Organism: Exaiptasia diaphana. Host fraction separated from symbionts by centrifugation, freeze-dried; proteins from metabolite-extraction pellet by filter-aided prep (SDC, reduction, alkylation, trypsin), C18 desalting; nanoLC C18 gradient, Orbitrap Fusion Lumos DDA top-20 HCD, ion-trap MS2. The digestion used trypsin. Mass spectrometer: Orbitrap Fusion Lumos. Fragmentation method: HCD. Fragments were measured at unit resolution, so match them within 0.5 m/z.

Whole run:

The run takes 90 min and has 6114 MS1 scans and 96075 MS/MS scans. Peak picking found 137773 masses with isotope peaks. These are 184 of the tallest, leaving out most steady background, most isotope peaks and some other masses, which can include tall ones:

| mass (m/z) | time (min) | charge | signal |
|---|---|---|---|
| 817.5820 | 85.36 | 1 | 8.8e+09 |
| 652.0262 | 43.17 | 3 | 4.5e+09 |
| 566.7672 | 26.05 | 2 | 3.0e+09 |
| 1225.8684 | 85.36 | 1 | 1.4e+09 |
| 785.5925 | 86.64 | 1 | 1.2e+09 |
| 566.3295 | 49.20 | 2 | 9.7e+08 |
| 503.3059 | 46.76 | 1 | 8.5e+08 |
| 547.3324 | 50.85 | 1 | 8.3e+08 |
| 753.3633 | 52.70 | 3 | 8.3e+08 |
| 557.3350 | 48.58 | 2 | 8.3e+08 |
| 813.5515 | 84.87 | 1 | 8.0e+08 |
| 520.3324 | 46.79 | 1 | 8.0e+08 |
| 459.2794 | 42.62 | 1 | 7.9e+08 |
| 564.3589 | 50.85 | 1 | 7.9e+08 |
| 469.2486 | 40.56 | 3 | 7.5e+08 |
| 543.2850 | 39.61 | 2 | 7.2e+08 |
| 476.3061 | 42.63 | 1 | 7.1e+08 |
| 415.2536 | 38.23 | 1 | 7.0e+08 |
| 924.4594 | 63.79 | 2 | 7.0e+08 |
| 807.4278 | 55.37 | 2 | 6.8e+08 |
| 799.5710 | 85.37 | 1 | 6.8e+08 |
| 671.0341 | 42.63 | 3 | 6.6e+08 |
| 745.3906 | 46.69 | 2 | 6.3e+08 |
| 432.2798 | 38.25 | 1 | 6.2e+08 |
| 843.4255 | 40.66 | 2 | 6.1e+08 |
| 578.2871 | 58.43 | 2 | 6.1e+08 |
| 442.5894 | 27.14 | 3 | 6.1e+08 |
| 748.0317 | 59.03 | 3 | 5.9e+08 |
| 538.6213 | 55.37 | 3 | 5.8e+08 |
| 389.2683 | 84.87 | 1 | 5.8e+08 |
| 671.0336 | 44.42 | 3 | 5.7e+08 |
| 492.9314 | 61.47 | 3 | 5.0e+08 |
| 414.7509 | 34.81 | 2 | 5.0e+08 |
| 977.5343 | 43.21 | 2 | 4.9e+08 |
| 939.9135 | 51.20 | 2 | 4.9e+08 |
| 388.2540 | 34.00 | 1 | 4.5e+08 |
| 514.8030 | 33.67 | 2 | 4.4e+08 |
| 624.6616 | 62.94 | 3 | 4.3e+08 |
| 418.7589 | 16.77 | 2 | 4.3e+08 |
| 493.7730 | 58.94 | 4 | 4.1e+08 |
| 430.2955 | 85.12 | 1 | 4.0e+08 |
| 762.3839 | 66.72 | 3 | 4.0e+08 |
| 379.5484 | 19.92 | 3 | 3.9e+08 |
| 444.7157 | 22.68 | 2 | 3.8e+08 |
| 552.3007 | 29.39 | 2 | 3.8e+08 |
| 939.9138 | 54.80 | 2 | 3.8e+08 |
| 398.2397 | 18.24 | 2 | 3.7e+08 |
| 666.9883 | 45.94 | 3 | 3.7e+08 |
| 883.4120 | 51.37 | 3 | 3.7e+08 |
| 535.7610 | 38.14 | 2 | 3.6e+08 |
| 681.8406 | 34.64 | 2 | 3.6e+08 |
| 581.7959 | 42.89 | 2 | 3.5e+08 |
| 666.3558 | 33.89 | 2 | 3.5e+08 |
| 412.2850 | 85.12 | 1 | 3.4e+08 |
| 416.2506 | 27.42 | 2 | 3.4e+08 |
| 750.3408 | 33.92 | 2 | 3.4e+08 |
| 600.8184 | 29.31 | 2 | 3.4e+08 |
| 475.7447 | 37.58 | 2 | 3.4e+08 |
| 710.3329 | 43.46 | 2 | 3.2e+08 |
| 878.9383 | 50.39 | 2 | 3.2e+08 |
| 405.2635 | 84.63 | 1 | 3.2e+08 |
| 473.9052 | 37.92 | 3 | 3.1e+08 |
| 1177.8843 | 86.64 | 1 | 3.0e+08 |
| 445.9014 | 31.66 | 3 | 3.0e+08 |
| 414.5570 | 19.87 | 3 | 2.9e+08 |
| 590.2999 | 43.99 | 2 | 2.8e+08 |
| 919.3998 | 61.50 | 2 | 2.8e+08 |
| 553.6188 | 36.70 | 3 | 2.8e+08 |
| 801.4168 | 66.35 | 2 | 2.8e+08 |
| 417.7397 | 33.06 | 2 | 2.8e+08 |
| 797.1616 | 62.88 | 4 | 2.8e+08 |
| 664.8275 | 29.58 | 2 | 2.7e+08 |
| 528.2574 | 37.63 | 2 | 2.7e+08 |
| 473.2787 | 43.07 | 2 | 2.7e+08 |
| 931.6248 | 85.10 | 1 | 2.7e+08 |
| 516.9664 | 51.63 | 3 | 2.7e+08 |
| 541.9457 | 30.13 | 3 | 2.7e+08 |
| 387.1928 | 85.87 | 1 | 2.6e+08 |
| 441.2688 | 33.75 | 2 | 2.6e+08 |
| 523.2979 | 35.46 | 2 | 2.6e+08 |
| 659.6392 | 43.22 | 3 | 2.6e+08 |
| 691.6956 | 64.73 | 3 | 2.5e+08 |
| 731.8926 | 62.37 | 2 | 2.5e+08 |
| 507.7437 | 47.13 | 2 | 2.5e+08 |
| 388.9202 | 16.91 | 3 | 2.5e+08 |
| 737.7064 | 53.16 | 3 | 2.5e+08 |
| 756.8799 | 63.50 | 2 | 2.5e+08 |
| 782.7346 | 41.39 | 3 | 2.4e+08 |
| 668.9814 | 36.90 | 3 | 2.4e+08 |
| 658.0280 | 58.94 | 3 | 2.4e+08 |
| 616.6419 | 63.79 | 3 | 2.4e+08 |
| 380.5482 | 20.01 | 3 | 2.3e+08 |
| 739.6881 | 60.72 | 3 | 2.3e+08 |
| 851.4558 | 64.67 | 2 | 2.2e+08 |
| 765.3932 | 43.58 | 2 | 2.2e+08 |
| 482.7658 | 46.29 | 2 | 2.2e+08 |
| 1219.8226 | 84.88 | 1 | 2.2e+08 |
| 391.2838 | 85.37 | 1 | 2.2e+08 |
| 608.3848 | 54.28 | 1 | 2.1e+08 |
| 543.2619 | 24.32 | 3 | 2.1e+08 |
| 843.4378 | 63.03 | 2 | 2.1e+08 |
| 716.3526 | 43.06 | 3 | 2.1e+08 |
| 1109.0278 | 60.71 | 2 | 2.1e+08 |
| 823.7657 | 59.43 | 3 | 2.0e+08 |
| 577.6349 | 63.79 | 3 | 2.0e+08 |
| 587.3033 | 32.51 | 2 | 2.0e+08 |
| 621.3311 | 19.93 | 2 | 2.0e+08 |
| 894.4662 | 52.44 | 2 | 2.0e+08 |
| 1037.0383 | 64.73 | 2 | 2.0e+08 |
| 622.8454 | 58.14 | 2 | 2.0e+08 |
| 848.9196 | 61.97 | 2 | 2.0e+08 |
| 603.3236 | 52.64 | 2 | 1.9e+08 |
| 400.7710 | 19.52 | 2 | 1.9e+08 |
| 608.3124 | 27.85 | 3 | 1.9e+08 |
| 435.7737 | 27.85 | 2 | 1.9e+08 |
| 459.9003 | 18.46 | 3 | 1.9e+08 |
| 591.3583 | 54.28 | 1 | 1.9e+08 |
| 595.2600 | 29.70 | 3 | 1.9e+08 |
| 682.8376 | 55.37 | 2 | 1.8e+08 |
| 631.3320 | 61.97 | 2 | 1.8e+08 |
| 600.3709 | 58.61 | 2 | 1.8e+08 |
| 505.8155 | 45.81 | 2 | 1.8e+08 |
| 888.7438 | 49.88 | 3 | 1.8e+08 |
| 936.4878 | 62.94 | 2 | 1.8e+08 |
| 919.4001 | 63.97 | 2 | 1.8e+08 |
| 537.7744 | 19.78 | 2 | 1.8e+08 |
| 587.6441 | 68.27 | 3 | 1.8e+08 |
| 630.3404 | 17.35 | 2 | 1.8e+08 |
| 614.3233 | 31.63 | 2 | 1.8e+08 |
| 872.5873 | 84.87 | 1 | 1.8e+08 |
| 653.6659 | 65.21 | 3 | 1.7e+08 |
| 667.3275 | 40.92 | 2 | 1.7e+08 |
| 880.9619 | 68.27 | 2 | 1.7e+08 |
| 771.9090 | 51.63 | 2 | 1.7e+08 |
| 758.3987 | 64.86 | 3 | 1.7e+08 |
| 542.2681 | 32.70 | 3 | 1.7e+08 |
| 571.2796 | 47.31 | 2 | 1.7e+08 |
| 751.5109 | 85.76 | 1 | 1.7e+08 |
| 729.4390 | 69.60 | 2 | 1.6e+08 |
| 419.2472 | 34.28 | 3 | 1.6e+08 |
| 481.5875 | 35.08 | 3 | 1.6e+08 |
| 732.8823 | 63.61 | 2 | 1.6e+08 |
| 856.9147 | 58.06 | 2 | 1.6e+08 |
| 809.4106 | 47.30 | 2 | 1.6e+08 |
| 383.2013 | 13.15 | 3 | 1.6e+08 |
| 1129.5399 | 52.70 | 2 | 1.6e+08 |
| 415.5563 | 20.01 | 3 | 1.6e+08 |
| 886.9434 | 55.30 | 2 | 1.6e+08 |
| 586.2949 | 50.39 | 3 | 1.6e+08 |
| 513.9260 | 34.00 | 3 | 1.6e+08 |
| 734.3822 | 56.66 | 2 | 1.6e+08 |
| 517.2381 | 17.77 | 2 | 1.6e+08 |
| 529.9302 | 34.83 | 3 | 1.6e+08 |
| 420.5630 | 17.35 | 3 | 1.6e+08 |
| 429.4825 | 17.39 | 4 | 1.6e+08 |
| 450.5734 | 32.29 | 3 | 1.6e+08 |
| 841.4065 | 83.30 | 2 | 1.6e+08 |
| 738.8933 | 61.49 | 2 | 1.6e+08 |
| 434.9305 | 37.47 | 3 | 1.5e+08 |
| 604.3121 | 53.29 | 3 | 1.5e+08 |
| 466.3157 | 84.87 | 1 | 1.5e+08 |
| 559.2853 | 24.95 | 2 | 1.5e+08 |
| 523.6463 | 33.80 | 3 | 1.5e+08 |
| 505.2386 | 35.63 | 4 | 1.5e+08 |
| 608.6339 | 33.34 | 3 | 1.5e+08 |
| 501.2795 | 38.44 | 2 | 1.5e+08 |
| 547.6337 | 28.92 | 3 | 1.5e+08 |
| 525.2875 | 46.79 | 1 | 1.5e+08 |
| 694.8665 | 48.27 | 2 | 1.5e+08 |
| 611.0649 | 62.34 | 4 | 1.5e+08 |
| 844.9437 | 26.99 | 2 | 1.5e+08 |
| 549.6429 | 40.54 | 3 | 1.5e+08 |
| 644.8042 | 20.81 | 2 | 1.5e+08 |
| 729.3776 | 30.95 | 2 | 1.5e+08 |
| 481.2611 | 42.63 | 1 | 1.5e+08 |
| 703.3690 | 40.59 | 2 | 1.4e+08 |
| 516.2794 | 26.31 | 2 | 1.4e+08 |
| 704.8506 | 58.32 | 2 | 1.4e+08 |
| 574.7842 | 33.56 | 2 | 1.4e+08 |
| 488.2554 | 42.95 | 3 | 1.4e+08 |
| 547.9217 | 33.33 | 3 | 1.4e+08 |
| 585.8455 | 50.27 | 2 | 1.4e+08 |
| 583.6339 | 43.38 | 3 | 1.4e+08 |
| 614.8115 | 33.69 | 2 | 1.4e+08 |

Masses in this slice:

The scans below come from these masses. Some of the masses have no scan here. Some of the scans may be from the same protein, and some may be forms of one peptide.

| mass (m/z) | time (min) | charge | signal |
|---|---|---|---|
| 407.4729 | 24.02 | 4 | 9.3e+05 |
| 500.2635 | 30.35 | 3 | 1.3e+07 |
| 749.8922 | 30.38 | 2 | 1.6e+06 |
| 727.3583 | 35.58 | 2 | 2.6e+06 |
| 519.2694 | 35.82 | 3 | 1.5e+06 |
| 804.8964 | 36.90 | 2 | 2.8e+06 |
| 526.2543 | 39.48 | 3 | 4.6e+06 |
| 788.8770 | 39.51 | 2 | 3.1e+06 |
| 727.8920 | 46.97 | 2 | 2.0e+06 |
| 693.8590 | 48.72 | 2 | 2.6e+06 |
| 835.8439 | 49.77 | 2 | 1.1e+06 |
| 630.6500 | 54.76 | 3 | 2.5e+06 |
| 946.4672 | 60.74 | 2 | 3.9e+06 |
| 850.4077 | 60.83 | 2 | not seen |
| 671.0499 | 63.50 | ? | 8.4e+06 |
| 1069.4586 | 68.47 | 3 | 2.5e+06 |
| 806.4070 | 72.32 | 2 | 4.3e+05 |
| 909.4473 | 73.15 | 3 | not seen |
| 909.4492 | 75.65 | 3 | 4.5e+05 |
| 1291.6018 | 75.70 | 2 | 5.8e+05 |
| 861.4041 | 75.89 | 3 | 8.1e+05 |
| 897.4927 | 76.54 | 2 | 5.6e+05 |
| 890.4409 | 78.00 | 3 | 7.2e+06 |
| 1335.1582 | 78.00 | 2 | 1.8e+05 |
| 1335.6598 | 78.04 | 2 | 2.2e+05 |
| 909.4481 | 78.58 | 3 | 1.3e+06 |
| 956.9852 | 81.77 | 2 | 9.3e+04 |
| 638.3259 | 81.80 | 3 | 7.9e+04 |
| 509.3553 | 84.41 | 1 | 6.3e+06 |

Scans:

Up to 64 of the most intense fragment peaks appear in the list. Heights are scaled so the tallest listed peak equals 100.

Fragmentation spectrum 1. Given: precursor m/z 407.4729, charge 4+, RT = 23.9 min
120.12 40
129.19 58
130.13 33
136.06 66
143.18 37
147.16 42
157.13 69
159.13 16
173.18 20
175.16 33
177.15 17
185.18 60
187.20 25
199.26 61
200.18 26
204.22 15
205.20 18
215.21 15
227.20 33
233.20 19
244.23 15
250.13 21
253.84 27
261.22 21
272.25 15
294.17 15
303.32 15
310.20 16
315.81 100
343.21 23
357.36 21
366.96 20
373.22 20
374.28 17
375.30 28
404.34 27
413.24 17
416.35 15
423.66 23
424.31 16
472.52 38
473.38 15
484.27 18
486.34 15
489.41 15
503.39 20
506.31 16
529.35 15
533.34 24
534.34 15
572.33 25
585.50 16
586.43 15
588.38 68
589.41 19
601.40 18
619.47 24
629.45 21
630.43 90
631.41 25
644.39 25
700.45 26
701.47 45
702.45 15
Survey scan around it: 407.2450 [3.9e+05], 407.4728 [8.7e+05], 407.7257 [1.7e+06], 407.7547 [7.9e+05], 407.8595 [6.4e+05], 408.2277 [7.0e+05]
Putative IDs:
1. HRPDLINYDSLRK - 0.99
From: Uncharacterized protein (A0A913WUE9)
Ion assignments: 129.19 y1-H2O | 136.06 imm. Y | 147.16 y1 | 253.84 b4++ | 294.17 b2 | 303.32 y2 | 366.96 b6++ | 373.22 b3-H2O | 416.35 y3 | 423.66 b7++ | 503.39 y4 | 506.31 b4 | 601.40 b5-H2O or y5-NH3

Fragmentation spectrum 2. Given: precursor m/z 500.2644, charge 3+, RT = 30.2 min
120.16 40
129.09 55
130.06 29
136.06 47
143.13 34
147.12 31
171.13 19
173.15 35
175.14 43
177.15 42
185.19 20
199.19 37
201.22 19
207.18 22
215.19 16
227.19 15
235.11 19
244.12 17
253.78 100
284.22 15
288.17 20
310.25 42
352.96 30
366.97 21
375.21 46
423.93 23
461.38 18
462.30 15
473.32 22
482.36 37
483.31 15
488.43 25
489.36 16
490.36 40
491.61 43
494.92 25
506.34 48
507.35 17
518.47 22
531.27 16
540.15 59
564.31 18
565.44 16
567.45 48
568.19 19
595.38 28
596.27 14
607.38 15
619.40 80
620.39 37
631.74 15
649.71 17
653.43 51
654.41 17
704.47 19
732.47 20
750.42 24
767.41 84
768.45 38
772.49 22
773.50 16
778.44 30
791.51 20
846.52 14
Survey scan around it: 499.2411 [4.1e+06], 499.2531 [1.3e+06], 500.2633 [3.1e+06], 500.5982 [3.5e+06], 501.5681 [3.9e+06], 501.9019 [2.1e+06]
Against scan 1, this peptide measures about 128.09 Da lighter. The peaks in common include that scan's b4, b4++, b6++ and b7++. Shifted by that mass: scan 1's y2 to 175.14 (y1 here), y3 to 288.17 (y2 here), y4 to 375.21 (y3 here).
Putative IDs:
1. HRPDLINYDSLR - 0.99
From: Uncharacterized protein (A0A913WUE9)
Ion assignments: 136.06 imm. Y | 175.14 y1 | 253.78 b4++ | 288.17 y2 | 310.25 b5++ | 366.97 b6++ | 375.21 y3 | 423.93 b7++ | 473.32 y4-NH3 | 490.36 y4 | 506.34 b4 | 507.35 b4 isotope | 619.40 b5 | 620.39 b5 isotope | 653.43 y5 | 654.41 y5 isotope | 732.47 b6 | 750.42 y6-NH3 | 767.41 y6 | 768.45 y6 isotope | 846.52 b7

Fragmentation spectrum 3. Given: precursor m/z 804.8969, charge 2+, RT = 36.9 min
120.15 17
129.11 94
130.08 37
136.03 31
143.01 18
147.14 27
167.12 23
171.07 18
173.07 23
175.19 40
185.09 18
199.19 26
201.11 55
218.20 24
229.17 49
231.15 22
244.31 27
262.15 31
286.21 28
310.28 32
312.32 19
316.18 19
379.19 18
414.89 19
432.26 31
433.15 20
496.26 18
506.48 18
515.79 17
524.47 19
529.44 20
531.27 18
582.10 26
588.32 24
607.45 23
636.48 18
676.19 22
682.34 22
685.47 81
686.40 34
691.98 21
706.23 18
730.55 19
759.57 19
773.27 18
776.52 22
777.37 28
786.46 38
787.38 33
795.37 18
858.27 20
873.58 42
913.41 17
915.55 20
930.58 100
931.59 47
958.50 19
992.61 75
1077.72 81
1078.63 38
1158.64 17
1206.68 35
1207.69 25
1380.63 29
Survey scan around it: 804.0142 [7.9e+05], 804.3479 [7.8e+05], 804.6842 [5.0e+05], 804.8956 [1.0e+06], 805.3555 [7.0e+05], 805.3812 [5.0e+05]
Putative IDs:
1. VESSEFGSTPGVTVGR - 0.99
From: Ubiquitin-like domain-containing protein (A0A913XP77)
Ion assignments: 120.15 imm. F | 175.19 y1 | 201.11 a2 | 229.17 b2 | 316.18 b3 | 432.26 y4 | 531.27 y5 | 588.32 y6 | 685.47 y7 | 686.40 y7 isotope | 786.46 y8 | 873.58 y9 | 930.58 y10 | 931.59 y10 isotope | 1077.72 y11 | 1078.63 y11 isotope | 1206.68 y12 | 1207.69 y12 isotope | 1380.63 y14

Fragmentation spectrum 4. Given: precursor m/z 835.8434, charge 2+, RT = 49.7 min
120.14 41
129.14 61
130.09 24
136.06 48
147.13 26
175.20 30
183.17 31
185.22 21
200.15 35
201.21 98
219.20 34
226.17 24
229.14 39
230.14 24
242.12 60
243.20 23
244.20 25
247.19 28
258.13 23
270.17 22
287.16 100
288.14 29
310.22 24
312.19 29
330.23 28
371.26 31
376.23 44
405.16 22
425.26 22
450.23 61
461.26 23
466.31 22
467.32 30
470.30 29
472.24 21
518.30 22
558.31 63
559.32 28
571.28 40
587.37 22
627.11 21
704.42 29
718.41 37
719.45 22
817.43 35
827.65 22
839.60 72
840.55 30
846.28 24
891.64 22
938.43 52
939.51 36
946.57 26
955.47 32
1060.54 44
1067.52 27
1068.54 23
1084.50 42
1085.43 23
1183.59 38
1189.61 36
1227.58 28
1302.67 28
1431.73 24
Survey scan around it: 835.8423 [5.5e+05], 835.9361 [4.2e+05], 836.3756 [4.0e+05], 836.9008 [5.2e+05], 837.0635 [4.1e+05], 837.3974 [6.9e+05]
Putative IDs:
1. DITNC(cam)EGYFTC(cam)YK - 0.99
From: Chitin-binding type-2 domain-containing protein (A0A913YPT1)
Ion assignments: 120.14 imm. F | 129.14 y1-H2O | 136.06 imm. Y | 147.13 y1 | 201.21 a2 | 229.14 b2 | 310.22 y2 | 312.19 b3-H2O | 330.23 b3 | 470.30 y3 | 571.28 y4 | 587.37 b5-NH3 | 718.41 y5 | 719.45 y5 isotope | 938.43 y7 | 939.51 y7 isotope | 1067.52 y8 | 1068.54 y8 isotope | 1183.59 b10-H2O | 1227.58 y9

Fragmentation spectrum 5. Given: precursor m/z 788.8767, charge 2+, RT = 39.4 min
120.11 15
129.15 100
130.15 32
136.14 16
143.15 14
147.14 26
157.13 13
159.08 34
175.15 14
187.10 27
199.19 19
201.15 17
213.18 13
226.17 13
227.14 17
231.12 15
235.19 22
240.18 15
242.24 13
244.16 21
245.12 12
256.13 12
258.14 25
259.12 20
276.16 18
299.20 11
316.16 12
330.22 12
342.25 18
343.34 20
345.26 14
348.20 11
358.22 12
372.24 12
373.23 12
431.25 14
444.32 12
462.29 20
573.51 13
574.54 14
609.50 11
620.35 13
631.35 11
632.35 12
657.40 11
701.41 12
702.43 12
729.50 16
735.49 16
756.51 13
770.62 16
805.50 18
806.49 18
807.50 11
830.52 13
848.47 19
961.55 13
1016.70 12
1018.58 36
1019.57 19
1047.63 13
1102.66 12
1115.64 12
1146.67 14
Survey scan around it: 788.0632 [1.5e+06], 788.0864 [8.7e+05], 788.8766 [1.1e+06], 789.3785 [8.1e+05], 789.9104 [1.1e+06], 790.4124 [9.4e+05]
Putative IDs:
1. GEEDKGLLDSAWEK - 0.99
From: Uncharacterized protein (A0A913WUE9)
Ion assignments: 129.15 y1-H2O | 147.14 y1 | 187.10 b2 | 276.16 y2 | 316.16 b3 | 431.25 b4 | 462.29 y3 | 620.35 y5 | 631.35 y11++ | 701.41 a7 | 729.50 b7 | 735.49 y6 | 848.47 y7 | 961.55 y8 | 1018.58 y9 | 1019.57 y9 isotope | 1115.64 b11 | 1146.67 y10

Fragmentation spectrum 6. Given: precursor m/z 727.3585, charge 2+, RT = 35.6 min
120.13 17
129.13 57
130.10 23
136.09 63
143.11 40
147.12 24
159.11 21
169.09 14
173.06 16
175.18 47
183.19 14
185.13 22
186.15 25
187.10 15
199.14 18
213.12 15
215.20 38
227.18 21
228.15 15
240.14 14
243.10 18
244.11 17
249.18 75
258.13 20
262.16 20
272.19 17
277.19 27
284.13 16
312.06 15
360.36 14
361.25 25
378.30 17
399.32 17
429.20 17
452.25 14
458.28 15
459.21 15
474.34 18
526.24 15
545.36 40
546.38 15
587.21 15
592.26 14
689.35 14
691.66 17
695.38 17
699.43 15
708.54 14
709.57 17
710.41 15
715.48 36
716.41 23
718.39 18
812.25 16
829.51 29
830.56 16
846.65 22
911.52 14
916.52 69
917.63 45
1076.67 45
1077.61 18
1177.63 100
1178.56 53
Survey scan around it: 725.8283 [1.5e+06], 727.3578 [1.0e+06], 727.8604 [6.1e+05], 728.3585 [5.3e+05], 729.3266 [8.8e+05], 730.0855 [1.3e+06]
Putative IDs:
1. YITC(cam)SNGIAIADR - 0.99
From: Chitin-binding type-2 domain-containing protein (A0A913YPT1)
Ion assignments: 175.18 y1 | 249.18 a2 | 272.19 y2-H2O | 277.19 b2 | 361.25 y3 | 378.30 b3 | 474.34 y4 | 545.36 y5 | 546.38 y5 isotope | 715.48 y7 | 718.39 precursor-H2O++ | 829.51 y8 | 830.56 y8 isotope | 916.52 y9 | 917.63 y9 isotope | 1076.67 y10 | 1077.61 y10 isotope | 1177.63 y11 | 1178.56 y11 isotope

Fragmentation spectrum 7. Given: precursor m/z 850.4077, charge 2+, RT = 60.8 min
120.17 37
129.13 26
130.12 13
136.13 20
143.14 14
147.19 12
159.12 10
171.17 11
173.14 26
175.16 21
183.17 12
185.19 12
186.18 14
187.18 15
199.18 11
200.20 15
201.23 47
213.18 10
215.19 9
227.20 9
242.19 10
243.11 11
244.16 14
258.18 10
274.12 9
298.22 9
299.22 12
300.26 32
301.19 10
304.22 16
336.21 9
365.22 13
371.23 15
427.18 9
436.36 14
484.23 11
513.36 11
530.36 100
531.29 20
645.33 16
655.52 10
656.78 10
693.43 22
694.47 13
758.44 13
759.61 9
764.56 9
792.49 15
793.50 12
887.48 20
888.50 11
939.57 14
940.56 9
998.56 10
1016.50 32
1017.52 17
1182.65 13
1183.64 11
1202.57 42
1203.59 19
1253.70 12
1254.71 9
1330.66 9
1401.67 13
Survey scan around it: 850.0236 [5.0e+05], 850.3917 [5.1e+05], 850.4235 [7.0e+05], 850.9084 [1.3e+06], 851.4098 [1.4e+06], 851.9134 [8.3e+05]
Putative IDs: no reliable match

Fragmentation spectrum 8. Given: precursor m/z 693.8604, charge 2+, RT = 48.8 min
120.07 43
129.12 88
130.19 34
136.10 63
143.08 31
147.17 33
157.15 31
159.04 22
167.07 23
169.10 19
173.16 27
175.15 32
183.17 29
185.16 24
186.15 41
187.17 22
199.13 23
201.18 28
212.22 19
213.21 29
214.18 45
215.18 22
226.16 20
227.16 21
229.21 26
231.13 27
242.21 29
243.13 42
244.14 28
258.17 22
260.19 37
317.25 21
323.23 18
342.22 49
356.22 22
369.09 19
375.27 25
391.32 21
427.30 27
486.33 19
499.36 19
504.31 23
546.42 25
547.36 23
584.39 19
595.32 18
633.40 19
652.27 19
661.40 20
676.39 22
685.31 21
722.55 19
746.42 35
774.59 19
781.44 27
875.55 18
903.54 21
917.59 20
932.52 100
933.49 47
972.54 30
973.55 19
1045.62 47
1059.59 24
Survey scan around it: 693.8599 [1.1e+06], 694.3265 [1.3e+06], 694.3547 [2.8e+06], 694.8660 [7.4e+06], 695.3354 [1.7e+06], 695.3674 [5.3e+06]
Putative IDs:
1. VGGQIGELEEDLK - 0.99
From: Uncharacterized protein (A0A913WUE9)
Ion assignments: 129.12 a2 | 147.17 y1 | 157.15 b2 | 186.15 a3 | 214.18 b3 | 242.21 y2-H2O | 260.19 y2 | 342.22 b4 | 375.27 y3 | 427.30 a5 | 486.33 y4-H2O | 504.31 y4 | 633.40 y5 | 746.42 y6 | 875.55 y7 | 932.52 y8 | 933.49 y8 isotope | 1045.62 y9

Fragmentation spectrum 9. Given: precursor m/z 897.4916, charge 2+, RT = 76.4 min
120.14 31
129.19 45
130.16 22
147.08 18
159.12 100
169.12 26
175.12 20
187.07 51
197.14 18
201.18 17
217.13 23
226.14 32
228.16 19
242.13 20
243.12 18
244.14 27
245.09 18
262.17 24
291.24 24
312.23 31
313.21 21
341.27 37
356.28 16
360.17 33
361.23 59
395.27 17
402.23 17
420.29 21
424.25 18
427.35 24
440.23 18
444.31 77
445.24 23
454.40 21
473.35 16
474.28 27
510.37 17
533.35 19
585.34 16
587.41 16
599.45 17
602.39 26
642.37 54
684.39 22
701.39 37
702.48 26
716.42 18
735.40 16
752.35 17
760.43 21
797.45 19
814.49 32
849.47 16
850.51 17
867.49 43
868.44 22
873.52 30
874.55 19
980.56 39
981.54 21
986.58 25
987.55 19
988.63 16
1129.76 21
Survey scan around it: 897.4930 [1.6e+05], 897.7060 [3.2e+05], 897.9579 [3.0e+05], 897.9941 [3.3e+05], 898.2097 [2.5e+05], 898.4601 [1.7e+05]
Putative IDs:
1. NFVIQVILPQPTPVDN - 0.99
From: Ubiquitin-like domain-containing protein (A0A913XP77)
Ion assignments: 120.14 imm. F | 244.14 b2-H2O | 262.17 b2 | 361.23 b3 | 444.31 y4 | 445.24 y4 isotope | 474.28 b4 | 585.34 b5-NH3 | 602.39 b5 | 642.37 y6 | 684.39 b6-NH3 | 701.39 b6 | 797.45 b7-NH3 | 814.49 b7 | 849.47 y8-H2O | 867.49 y8 | 868.44 y8 isotope | 980.56 y9 | 981.54 y9 isotope

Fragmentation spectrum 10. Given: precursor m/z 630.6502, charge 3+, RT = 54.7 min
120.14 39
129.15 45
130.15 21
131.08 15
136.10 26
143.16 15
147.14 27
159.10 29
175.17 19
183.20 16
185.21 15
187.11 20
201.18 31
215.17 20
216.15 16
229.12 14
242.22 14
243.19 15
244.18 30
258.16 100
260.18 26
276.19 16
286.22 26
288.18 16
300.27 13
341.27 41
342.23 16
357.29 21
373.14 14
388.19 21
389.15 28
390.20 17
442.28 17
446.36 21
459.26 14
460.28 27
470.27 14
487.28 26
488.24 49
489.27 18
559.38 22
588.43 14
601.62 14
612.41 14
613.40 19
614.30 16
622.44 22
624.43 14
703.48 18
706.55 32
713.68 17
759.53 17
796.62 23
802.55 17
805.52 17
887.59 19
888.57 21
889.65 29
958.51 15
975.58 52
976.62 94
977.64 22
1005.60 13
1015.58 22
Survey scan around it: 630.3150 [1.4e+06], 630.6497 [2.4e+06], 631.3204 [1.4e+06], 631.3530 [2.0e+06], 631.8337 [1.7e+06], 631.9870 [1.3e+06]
Putative IDs:
1. DAIFQNWGAGLESEKPK - 0.98
From: Uncharacterized protein (A0A913XSQ6)
Ion assignments: 120.14 imm. F | 129.15 y1-H2O | 147.14 y1 | 159.10 imm. W | 187.11 b2 | 244.18 y2 | 300.27 b3 | 588.43 y5 | 601.62 y11++ | 887.59 y8 | 958.51 y9 | 1015.58 y10

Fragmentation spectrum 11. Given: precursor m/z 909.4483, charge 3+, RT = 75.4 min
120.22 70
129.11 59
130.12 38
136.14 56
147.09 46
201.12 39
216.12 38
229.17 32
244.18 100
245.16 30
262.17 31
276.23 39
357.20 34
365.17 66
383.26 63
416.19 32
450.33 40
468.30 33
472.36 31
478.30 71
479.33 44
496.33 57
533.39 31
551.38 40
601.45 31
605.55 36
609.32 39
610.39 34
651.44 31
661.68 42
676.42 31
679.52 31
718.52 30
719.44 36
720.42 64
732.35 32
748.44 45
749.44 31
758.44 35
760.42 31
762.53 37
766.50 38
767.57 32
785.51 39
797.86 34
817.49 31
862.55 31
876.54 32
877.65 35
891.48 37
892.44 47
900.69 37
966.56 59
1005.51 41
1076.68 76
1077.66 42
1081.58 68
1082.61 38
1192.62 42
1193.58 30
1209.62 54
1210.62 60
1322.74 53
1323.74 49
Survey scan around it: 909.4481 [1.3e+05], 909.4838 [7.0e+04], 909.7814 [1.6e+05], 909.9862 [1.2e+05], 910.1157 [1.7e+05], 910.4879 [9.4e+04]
Putative IDs:
1. (cam)-KDDPYTNLNTAFNVAEQYLDIPK - 0.70
From: Uncharacterized protein (A0A913WUE9), if the peptide is right
Ion assignments: 120.22 imm. F | 129.11 y1-H2O | 136.14 imm. Y | 147.09 y1 | 244.18 y2 | 357.20 y3 | 416.19 b3 | 472.36 y4 | 748.44 y6 | 876.54 y7 | 891.48 b7 | 1005.51 y8 | 1076.68 y9 | 1077.66 y9 isotope

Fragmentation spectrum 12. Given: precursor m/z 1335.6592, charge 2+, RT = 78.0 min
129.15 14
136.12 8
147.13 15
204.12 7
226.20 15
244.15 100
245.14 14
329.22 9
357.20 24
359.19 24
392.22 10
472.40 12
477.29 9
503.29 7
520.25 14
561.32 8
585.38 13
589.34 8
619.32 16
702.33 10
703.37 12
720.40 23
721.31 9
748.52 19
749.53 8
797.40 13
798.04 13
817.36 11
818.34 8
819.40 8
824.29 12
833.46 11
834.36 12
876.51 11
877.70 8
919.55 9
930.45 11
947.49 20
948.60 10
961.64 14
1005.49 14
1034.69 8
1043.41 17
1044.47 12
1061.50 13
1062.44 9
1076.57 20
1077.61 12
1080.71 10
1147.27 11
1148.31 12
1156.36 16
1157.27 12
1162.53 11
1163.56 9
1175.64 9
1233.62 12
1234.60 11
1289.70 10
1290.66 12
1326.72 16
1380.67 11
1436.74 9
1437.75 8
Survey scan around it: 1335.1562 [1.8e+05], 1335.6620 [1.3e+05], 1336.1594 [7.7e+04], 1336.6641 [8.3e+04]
Putative IDs:
1. KDDPYTNLNTAFNVAEQYLDIPK as its M+1 isotope - 0.99
From: Uncharacterized protein (A0A913WUE9)
Ion assignments: 129.15 y1-H2O | 136.12 imm. Y | 147.13 y1 | 226.20 y2-H2O or b2-H2O | 244.15 y2 or b2 | 357.20 y3 | 359.19 b3 | 472.40 y4 | 585.38 y5 | 619.32 b5 | 702.33 b6-H2O | 703.37 b6-NH3 | 720.40 b6 | 721.31 b6 isotope | 748.52 y6 | 749.53 y6 isotope | 797.40 b14++ | 817.36 b7-NH3 | 834.36 b7 | 876.51 y7 | 877.70 y7 isotope | 919.55 a8 | 930.45 b8-NH3 | 947.49 b8 | 948.60 b8 isotope | 961.64 b17++ | 1005.49 y8 | 1043.41 b9-H2O | 1061.50 b9 | 1062.44 b9 isotope | 1076.57 y9 | 1077.61 y9 isotope | 1156.36 y20++ | 1162.53 b10 | 1163.56 b10 isotope | 1175.64 y10 | 1233.62 b11 | 1234.60 b11 isotope | 1289.70 y11 | 1380.67 b12 | 1436.74 y12 | 1437.75 y12 isotope

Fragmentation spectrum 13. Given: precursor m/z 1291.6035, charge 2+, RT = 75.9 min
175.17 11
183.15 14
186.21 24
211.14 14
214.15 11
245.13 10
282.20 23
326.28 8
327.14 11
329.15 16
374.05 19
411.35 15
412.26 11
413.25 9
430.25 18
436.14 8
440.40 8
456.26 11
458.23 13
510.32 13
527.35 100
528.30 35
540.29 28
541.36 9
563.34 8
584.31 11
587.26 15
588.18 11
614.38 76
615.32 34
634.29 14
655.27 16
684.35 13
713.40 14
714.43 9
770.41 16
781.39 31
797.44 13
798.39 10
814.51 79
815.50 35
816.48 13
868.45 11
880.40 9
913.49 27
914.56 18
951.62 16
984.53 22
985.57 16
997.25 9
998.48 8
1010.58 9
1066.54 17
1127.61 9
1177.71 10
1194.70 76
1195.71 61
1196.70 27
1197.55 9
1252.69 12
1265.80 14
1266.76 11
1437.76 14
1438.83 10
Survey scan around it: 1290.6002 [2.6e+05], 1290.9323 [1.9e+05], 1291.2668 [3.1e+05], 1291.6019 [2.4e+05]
Putative IDs:
1. EVPTQEAQDFANSVDAVFAETSAR - 0.90
From: Ras-related protein Rab-22A (A0A913WU58)
Ion assignments: 175.17 y1 | 211.14 b2-H2O | 326.28 b3 | 527.35 a5 | 563.34 y5 | 634.29 y6 | 684.35 b6 | 781.39 y7 | 880.40 y8 | 951.62 y9 | 1066.54 y10 | 1127.61 b10-H2O | 1177.71 y22++ | 1252.69 y12 | 1437.76 y14 | 1438.83 y14 isotope

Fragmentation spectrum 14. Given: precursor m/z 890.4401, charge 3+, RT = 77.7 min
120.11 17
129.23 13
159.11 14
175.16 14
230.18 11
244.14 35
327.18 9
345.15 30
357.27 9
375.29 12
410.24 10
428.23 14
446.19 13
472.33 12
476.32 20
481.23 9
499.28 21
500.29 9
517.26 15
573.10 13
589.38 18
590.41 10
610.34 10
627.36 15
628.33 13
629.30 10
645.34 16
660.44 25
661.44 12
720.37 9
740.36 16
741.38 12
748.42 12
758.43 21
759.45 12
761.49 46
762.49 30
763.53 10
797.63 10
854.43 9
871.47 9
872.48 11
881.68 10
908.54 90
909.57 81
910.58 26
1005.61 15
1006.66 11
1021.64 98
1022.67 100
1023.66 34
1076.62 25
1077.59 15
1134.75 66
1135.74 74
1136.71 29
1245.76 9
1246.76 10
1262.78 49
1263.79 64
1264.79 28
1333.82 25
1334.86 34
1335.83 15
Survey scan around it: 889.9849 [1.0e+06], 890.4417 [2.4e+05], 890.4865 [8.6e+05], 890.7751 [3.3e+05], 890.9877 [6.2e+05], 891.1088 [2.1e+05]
Putative IDs:
1. KDDPYTNLNTAFNVAEQYLDIPK - 0.90
From: Uncharacterized protein (A0A913WUE9)
Ion assignments: 120.11 imm. F | 244.14 y2 or b2 | 357.27 y3 | 428.23 a4 | 472.33 y4 | 645.34 y11++ | 720.37 b6 | 748.42 y6 | 797.63 b14++ | 1005.61 y8 | 1006.66 y8 isotope | 1076.62 y9 | 1077.59 y9 isotope

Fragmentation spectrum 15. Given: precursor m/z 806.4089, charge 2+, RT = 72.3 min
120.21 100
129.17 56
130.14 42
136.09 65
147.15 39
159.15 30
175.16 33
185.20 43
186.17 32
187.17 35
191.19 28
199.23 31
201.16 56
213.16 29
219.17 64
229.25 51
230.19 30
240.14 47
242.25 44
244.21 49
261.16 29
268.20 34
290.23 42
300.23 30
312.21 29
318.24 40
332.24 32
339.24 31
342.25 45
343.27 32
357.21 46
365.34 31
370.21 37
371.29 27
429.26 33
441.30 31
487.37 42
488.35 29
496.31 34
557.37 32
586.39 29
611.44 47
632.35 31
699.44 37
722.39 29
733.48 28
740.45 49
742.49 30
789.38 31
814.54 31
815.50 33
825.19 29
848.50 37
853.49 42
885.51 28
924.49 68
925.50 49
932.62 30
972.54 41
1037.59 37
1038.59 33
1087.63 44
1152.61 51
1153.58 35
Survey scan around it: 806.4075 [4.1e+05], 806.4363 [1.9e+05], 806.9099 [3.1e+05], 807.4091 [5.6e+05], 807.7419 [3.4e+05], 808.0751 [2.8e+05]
Putative IDs:
1. FAIQDIAIEDMFAK - 0.99
From: Uncharacterized protein (A0A913WUE9)
Ion assignments: 129.17 y1-H2O | 147.15 y1 | 191.19 a2 | 201.16 b2-H2O | 219.17 b2 | 332.24 b3 | 365.34 y3 | 496.31 y4 | 557.37 b5-H2O | 611.44 y5 | 722.39 y6-H2O | 740.45 y6 | 742.49 b7-NH3 | 853.49 y7 | 924.49 y8 | 925.50 y8 isotope | 1037.59 y9 | 1152.61 y10 | 1153.58 y10 isotope

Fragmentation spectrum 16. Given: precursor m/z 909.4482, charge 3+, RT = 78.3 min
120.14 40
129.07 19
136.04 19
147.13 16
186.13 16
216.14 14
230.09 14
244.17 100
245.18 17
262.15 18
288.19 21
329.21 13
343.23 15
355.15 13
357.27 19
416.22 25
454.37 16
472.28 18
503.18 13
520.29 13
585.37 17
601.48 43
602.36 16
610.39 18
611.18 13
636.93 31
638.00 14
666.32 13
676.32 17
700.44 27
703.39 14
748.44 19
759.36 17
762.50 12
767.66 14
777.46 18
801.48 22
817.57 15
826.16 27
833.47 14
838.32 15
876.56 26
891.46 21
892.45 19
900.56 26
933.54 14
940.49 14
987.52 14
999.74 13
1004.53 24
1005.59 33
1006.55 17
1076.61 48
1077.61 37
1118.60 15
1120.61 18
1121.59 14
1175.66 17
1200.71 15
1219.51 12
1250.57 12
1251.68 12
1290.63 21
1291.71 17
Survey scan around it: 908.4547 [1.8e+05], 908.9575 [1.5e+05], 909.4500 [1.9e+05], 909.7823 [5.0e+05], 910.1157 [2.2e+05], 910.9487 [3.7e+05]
Against scan 14, the neutral mass is about 57.02 Da heavier. The peaks in common include scan 14's y3, y4, y6, y8 and y9. Shifted by that mass, divided by the ion's charge: scan 14's b6 to 777.46, b14++ to 826.16.
Putative IDs:
1. (cam)-KDDPYTNLNTAFNVAEQYLDIPK - 0.70
2. KD(cam)DPYTNLNTAFNVAEQYLDIPK - 0.05
3. KDD(cam)PYTNLNTAFNVAEQYLDIPK - 0.05
Same sequence; the site is what is uncertain.
From: Uncharacterized protein (A0A913WUE9)
Ion assignments (first sequence): 120.14 imm. F | 136.04 imm. Y | 147.13 y1 | 186.13 b1 | 244.17 y2 | 357.27 y3 | 416.22 b3 | 472.28 y4 | 585.37 y5 | 601.48 b10-H2O++ | 610.39 b10++ | 676.32 b5 | 748.44 y6 | 759.36 b6-H2O | 777.46 b6 | 826.16 b14++ | 876.56 y7 | 891.46 b7 | 987.52 b8-NH3 or y8-H2O | 1004.53 b8 | 1005.59 y8 | 1006.55 y8 isotope | 1076.61 y9 | 1077.61 y9 isotope | 1118.60 b9 | 1175.66 y10 | 1219.51 b10 | 1290.63 b11 or b22++

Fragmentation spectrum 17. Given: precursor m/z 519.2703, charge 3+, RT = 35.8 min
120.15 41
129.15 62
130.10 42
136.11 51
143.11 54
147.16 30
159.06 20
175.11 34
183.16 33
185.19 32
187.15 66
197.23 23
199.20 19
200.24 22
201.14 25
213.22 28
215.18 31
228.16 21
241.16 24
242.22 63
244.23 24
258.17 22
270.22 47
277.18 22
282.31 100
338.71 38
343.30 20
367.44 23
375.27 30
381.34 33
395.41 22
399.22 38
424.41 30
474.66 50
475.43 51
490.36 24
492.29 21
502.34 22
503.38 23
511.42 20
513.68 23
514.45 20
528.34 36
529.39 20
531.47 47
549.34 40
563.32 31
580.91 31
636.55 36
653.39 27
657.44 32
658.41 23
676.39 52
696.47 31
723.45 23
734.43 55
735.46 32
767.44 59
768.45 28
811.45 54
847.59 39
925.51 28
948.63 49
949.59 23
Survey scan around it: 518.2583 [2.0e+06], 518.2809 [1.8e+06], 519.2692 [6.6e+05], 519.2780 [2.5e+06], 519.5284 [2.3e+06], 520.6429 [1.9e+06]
Putative IDs:
1. H(cam)RPDLINYDSLR - 0.25
2. (cam)-HRPDLINYDSLR - 0.20
3. HRPD(cam)LINYDSLR - 0.20
Same sequence; the site is what is uncertain.
From: Uncharacterized protein (A0A913WUE9), if the peptide is right
Ion assignments (first sequence): 136.11 imm. Y | 175.11 y1 | 270.22 y2-H2O | 282.31 b4++ | 338.71 b5++ | 375.27 y3 | 395.41 b6++ | 490.36 y4 | 513.68 precursor-H2O+++ | 563.32 b4 | 653.39 y5 | 676.39 b5 | 767.44 y6 | 768.45 y6 isotope

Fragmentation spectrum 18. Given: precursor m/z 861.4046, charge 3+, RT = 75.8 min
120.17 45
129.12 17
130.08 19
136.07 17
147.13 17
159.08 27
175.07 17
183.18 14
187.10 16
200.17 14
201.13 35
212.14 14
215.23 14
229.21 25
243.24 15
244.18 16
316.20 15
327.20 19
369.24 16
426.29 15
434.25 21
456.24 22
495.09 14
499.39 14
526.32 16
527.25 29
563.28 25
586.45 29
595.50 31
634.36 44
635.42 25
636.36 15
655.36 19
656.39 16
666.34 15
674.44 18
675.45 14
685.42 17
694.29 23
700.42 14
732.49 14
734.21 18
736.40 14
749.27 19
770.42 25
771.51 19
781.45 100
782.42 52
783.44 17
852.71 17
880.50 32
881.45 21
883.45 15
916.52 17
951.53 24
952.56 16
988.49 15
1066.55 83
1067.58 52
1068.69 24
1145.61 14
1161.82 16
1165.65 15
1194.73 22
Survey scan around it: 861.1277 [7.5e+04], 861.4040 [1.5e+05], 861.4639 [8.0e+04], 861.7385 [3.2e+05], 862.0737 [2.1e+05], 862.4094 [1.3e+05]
Same neutral mass as scan 13, in a different charge state and at about the same time. Recurring here: that scan's y1, y5, y6, y7, y8, y9 and y10.
Putative IDs:
1. EVPTQEAQDFANSVDAVFAETSAR - 0.99
From: Ras-related protein Rab-22A (A0A913WU58)
Ion assignments: 120.17 imm. F | 175.07 y1 | 201.13 a2 | 229.21 b2 or y2-NH3 | 316.20 y3-NH3 | 434.25 y4 | 563.28 y5 | 634.36 y6 | 700.42 b13-H2O++ | 781.45 y7 | 782.42 y7 isotope | 880.50 y8 | 881.45 y8 isotope | 883.45 b8 | 951.53 y9 | 952.56 y9 isotope | 1066.55 y10 | 1067.58 y10 isotope | 1145.61 b10 | 1165.65 y11

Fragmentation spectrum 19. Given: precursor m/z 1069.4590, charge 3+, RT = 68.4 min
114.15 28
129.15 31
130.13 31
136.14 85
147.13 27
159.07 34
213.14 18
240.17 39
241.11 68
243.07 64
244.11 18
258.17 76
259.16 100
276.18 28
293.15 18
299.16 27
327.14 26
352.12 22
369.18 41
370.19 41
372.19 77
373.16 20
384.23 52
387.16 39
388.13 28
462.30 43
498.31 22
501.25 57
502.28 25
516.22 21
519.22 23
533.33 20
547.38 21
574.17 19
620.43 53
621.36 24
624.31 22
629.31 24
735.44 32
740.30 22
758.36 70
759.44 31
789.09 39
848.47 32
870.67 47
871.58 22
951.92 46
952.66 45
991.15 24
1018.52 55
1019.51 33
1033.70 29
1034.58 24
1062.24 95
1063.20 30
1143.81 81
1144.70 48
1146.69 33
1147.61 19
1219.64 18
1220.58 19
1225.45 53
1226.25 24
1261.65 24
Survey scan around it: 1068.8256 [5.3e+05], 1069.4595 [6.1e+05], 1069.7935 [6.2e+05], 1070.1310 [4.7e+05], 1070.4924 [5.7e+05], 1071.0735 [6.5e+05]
Relative to scan 5, the neutral mass is about 1629.62 Da heavier. The peaks in common include scan 5's y1, y2, y3, y5, y6, y7, y9 and y10.
Putative IDs:
1. (ac)-AEEEQEYYGYYYGEEDKGLLDSAWEK - 0.99
From: Uncharacterized protein (A0A913WUE9)
Ion assignments: 114.15 b1 | 129.15 y1-H2O | 136.14 imm. Y | 147.13 y1 | 159.07 imm. W | 243.07 b2 | 276.18 y2 | 372.19 b3 | 373.16 b3 isotope | 462.30 y3 | 501.25 b4 | 502.28 b4 isotope | 516.22 y4-NH3 | 533.33 y4 | 620.43 y5 | 621.36 y5 isotope | 629.31 b5 | 735.44 y6 | 740.30 b6-H2O | 758.36 b6 | 759.44 b6 isotope | 789.09 y14++ | 848.47 y7 | 870.67 y15++ | 951.92 y16++ | 1018.52 y9 | 1019.51 y9 isotope | 1033.70 y17++ | 1062.24 y18++ | 1143.81 y19++ | 1146.69 y10 | 1147.61 y10 isotope | 1225.45 y20++ | 1261.65 y11

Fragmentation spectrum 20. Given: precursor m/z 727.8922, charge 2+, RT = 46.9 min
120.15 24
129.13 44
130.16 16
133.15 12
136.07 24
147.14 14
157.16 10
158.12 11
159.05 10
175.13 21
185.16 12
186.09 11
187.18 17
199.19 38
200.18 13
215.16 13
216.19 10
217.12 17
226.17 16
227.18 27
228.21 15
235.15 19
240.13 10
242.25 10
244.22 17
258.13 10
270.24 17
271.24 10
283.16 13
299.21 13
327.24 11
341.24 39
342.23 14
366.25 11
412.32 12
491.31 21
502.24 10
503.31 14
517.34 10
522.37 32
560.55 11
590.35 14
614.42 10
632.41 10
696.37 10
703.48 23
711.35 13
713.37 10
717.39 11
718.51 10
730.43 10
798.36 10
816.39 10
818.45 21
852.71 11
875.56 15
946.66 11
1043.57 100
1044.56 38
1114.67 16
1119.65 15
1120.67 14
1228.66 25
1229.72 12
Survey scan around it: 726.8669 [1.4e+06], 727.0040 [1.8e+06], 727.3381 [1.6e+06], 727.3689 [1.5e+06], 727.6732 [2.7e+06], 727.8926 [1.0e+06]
Putative IDs:
1. LINAPQDLVGVC(cam)R - 0.99
From: Uncharacterized protein (A0A913XSQ6)
Ion assignments: 157.16 y1-H2O | 158.12 y1-NH3 | 175.13 y1 | 199.19 a2 | 227.18 b2 | 341.24 b3 | 412.32 b4 | 491.31 y4 or b5-H2O | 522.37 y9++ | 590.35 y5 | 703.48 y6 | 818.45 y7 | 946.66 y8 or b9-H2O | 1043.57 y9 | 1044.56 y9 isotope | 1114.67 y10 | 1228.66 y11 | 1229.72 y11 isotope

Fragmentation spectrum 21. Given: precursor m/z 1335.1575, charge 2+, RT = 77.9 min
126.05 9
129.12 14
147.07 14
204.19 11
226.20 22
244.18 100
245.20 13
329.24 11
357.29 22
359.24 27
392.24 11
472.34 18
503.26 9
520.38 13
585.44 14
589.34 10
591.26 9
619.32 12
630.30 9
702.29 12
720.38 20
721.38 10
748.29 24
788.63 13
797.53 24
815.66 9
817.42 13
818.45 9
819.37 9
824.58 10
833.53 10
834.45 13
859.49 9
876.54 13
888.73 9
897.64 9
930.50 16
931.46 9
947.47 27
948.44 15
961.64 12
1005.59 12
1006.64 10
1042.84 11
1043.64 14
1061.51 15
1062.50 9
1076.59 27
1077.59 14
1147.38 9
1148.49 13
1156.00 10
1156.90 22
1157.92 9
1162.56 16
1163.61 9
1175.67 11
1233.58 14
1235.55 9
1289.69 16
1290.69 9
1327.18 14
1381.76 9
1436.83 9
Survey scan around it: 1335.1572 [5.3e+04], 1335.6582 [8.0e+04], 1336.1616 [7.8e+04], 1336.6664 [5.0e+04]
Same neutral mass as scan 14, at another charge and at about the same time. The peaks in common include that scan's b6, b14++, y3, y4, y8 and y9.
Putative IDs:
1. KDDPYTNLNTAFNVAEQYLDIPK - 0.99
From: Uncharacterized protein (A0A913WUE9)
Ion assignments: 129.12 y1-H2O | 147.07 y1 | 226.20 y2-H2O or b2-H2O | 244.18 y2 or b2 | 357.29 y3 | 359.24 b3 | 472.34 y4 | 585.44 y5 | 591.26 a5 | 619.32 b5 | 702.29 b6-H2O | 720.38 b6 | 721.38 b6 isotope | 797.53 b14++ | 817.42 b7-NH3 | 834.45 b7 | 859.49 y7-NH3 | 876.54 y7 | 897.64 b16++ | 930.50 b8-NH3 | 931.46 b8-NH3 isotope | 947.47 b8 | 948.44 b8 isotope | 961.64 b17++ | 1005.59 y8 | 1061.51 b9 | 1062.50 b9 isotope | 1076.59 y9 | 1077.59 y9 isotope | 1162.56 b10 | 1163.61 b10 isotope | 1175.67 y10 | 1233.58 b11 | 1289.69 y11 | 1290.69 y11 isotope | 1436.83 y12

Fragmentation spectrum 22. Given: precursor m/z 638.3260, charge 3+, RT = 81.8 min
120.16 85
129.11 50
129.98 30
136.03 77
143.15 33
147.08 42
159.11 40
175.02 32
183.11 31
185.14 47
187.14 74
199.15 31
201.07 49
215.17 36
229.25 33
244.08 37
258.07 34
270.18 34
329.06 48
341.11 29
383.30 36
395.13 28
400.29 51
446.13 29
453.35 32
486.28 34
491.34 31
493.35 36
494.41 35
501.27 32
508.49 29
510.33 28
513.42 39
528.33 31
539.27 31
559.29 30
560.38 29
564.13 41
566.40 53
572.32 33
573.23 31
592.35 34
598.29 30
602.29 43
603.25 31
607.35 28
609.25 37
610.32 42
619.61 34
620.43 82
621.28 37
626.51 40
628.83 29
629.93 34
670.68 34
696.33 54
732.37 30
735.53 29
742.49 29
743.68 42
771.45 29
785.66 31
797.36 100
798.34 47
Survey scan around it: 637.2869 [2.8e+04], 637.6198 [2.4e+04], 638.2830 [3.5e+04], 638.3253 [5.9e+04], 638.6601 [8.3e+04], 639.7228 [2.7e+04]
Putative IDs:
1. DAAAAILVYDITSDATFR - 0.99
From: Ras-related protein Rab-22A (A0A913WU58)
Ion assignments: 120.16 imm. F | 136.03 imm. Y | 159.11 a2 | 175.02 y1 | 187.14 b2 | 258.07 b3 | 329.06 b4 | 400.29 b5 | 513.42 y9++ or b6 | 598.29 a7 | 609.25 y5 | 626.51 b7 | 696.33 y6 | 797.36 y7 | 798.34 y7 isotope

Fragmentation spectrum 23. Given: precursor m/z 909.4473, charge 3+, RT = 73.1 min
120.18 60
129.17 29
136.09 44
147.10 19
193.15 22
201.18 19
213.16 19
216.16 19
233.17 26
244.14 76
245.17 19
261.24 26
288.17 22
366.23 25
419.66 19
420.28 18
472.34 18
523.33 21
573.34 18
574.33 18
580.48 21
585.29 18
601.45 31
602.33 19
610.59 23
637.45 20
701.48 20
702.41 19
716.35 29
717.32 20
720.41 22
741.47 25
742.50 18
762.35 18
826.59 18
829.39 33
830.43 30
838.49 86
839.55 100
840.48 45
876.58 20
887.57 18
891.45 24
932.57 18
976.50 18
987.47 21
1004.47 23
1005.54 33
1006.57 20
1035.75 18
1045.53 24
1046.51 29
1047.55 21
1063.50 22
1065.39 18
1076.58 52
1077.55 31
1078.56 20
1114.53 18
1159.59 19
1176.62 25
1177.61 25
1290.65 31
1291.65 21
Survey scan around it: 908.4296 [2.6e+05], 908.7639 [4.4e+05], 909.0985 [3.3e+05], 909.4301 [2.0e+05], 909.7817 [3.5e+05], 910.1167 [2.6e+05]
Putative IDs:
1. (cam)-KDDPYTNLNTAFNVAEQYLDIPK - 0.45
2. KD(cam)DPYTNLNTAFNVAEQYLDIPK - 0.15
3. KDD(cam)PYTNLNTAFNVAEQYLDIPK - 0.10
Same sequence; the site is what is uncertain.
From: Uncharacterized protein (A0A913WUE9), if the peptide is right
Ion assignments (first sequence): 120.18 imm. F | 129.17 y1-H2O | 136.09 imm. Y | 147.10 y1 | 244.14 y2 | 472.34 y4 | 585.29 y5 | 610.59 b10++ | 876.58 y7 | 891.45 b7 | 976.50 a8 | 987.47 b8-NH3 or y8-H2O | 1004.47 b8 | 1005.54 y8 | 1006.57 y8 isotope | 1076.58 y9 | 1077.55 y9 isotope | 1176.62 b20-H2O++ | 1290.65 b11 or b22++

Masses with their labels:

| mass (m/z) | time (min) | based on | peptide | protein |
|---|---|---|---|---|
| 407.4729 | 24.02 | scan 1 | HRPDLINYDSLRK | Uncharacterized protein (A0A913WUE9) |
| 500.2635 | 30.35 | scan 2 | HRPDLINYDSLR | Uncharacterized protein (A0A913WUE9) |
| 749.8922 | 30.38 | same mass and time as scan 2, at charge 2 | HRPDLINYDSLR | Uncharacterized protein (A0A913WUE9) |
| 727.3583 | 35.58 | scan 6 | YITC(cam)SNGIAIADR | Chitin-binding type-2 domain-containing protein (A0A913YPT1) |
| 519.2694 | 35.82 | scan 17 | H(cam)RPDLINYDSLR (only a guess) | Uncharacterized protein (A0A913WUE9), if the peptide is right |
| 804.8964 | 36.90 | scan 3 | VESSEFGSTPGVTVGR | Ubiquitin-like domain-containing protein (A0A913XP77) |
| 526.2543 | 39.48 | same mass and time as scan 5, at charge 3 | GEEDKGLLDSAWEK | Uncharacterized protein (A0A913WUE9) |
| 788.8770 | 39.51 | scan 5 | GEEDKGLLDSAWEK | Uncharacterized protein (A0A913WUE9) |
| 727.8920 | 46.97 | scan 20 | LINAPQDLVGVC(cam)R | Uncharacterized protein (A0A913XSQ6) |
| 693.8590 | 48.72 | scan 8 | VGGQIGELEEDLK | Uncharacterized protein (A0A913WUE9) |
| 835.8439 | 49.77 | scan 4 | DITNC(cam)EGYFTC(cam)YK | Chitin-binding type-2 domain-containing protein (A0A913YPT1) |
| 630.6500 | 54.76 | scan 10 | DAIFQNWGAGLESEKPK | Uncharacterized protein (A0A913XSQ6) |
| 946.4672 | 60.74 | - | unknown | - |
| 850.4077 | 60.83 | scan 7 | unknown | - |
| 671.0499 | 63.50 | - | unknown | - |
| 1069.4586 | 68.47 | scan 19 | (ac)-AEEEQEYYGYYYGEEDKGLLDSAWEK | Uncharacterized protein (A0A913WUE9) |
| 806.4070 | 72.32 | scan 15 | FAIQDIAIEDMFAK | Uncharacterized protein (A0A913WUE9) |
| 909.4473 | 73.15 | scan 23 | (cam)-KDDPYTNLNTAFNVAEQYLDIPK (only a guess) | Uncharacterized protein (A0A913WUE9), if the peptide is right |
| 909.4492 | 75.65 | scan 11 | (cam)-KDDPYTNLNTAFNVAEQYLDIPK (uncertain) | Uncharacterized protein (A0A913WUE9), if the peptide is right |
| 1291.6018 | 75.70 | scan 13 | EVPTQEAQDFANSVDAVFAETSAR | Ras-related protein Rab-22A (A0A913WU58) |
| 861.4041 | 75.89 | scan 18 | EVPTQEAQDFANSVDAVFAETSAR | Ras-related protein Rab-22A (A0A913WU58) |
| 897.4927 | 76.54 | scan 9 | NFVIQVILPQPTPVDN | Ubiquitin-like domain-containing protein (A0A913XP77) |
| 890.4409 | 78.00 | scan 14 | KDDPYTNLNTAFNVAEQYLDIPK | Uncharacterized protein (A0A913WUE9) |
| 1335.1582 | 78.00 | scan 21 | KDDPYTNLNTAFNVAEQYLDIPK | Uncharacterized protein (A0A913WUE9) |
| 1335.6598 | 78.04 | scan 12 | KDDPYTNLNTAFNVAEQYLDIPK as its M+1 isotope | Uncharacterized protein (A0A913WUE9) |
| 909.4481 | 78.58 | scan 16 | (cam)-KDDPYTNLNTAFNVAEQYLDIPK (site uncertain) | Uncharacterized protein (A0A913WUE9) |
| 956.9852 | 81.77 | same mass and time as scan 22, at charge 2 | DAAAAILVYDITSDATFR | Ras-related protein Rab-22A (A0A913WU58) |
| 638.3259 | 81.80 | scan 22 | DAAAAILVYDITSDATFR | Ras-related protein Rab-22A (A0A913WU58) |
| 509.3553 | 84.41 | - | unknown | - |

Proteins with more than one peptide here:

- Scans 1, 2, 5, 8, 12, 14, 15, 16, 19 and 21: 7 peptides of Uncharacterized protein (A0A913WUE9). These scans cover residues 2-27, 44-56, 130-143 and 182-216 of its 881 residues. Scans 11, 17 and 23 may belong here too.
- Scans 3 and 9: 2 peptides of Ubiquitin-like domain-containing protein (A0A913XP77). These scans cover residues 15-30 and 218-233 of its 233 residues.
- Scans 4 and 6: 2 peptides of Chitin-binding type-2 domain-containing protein (A0A913YPT1). These scans cover residues 65-77 and 417-429 of its 863 residues.
- Scans 10 and 20: 2 peptides of Uncharacterized protein (A0A913XSQ6). These scans cover residues 46-62 and 376-388 of its 508 residues.
- Scans 13, 18 and 22: 2 peptides of Ras-related protein Rab-22A (A0A913WU58). These scans cover residues 85-102 and 135-158 of its 207 residues.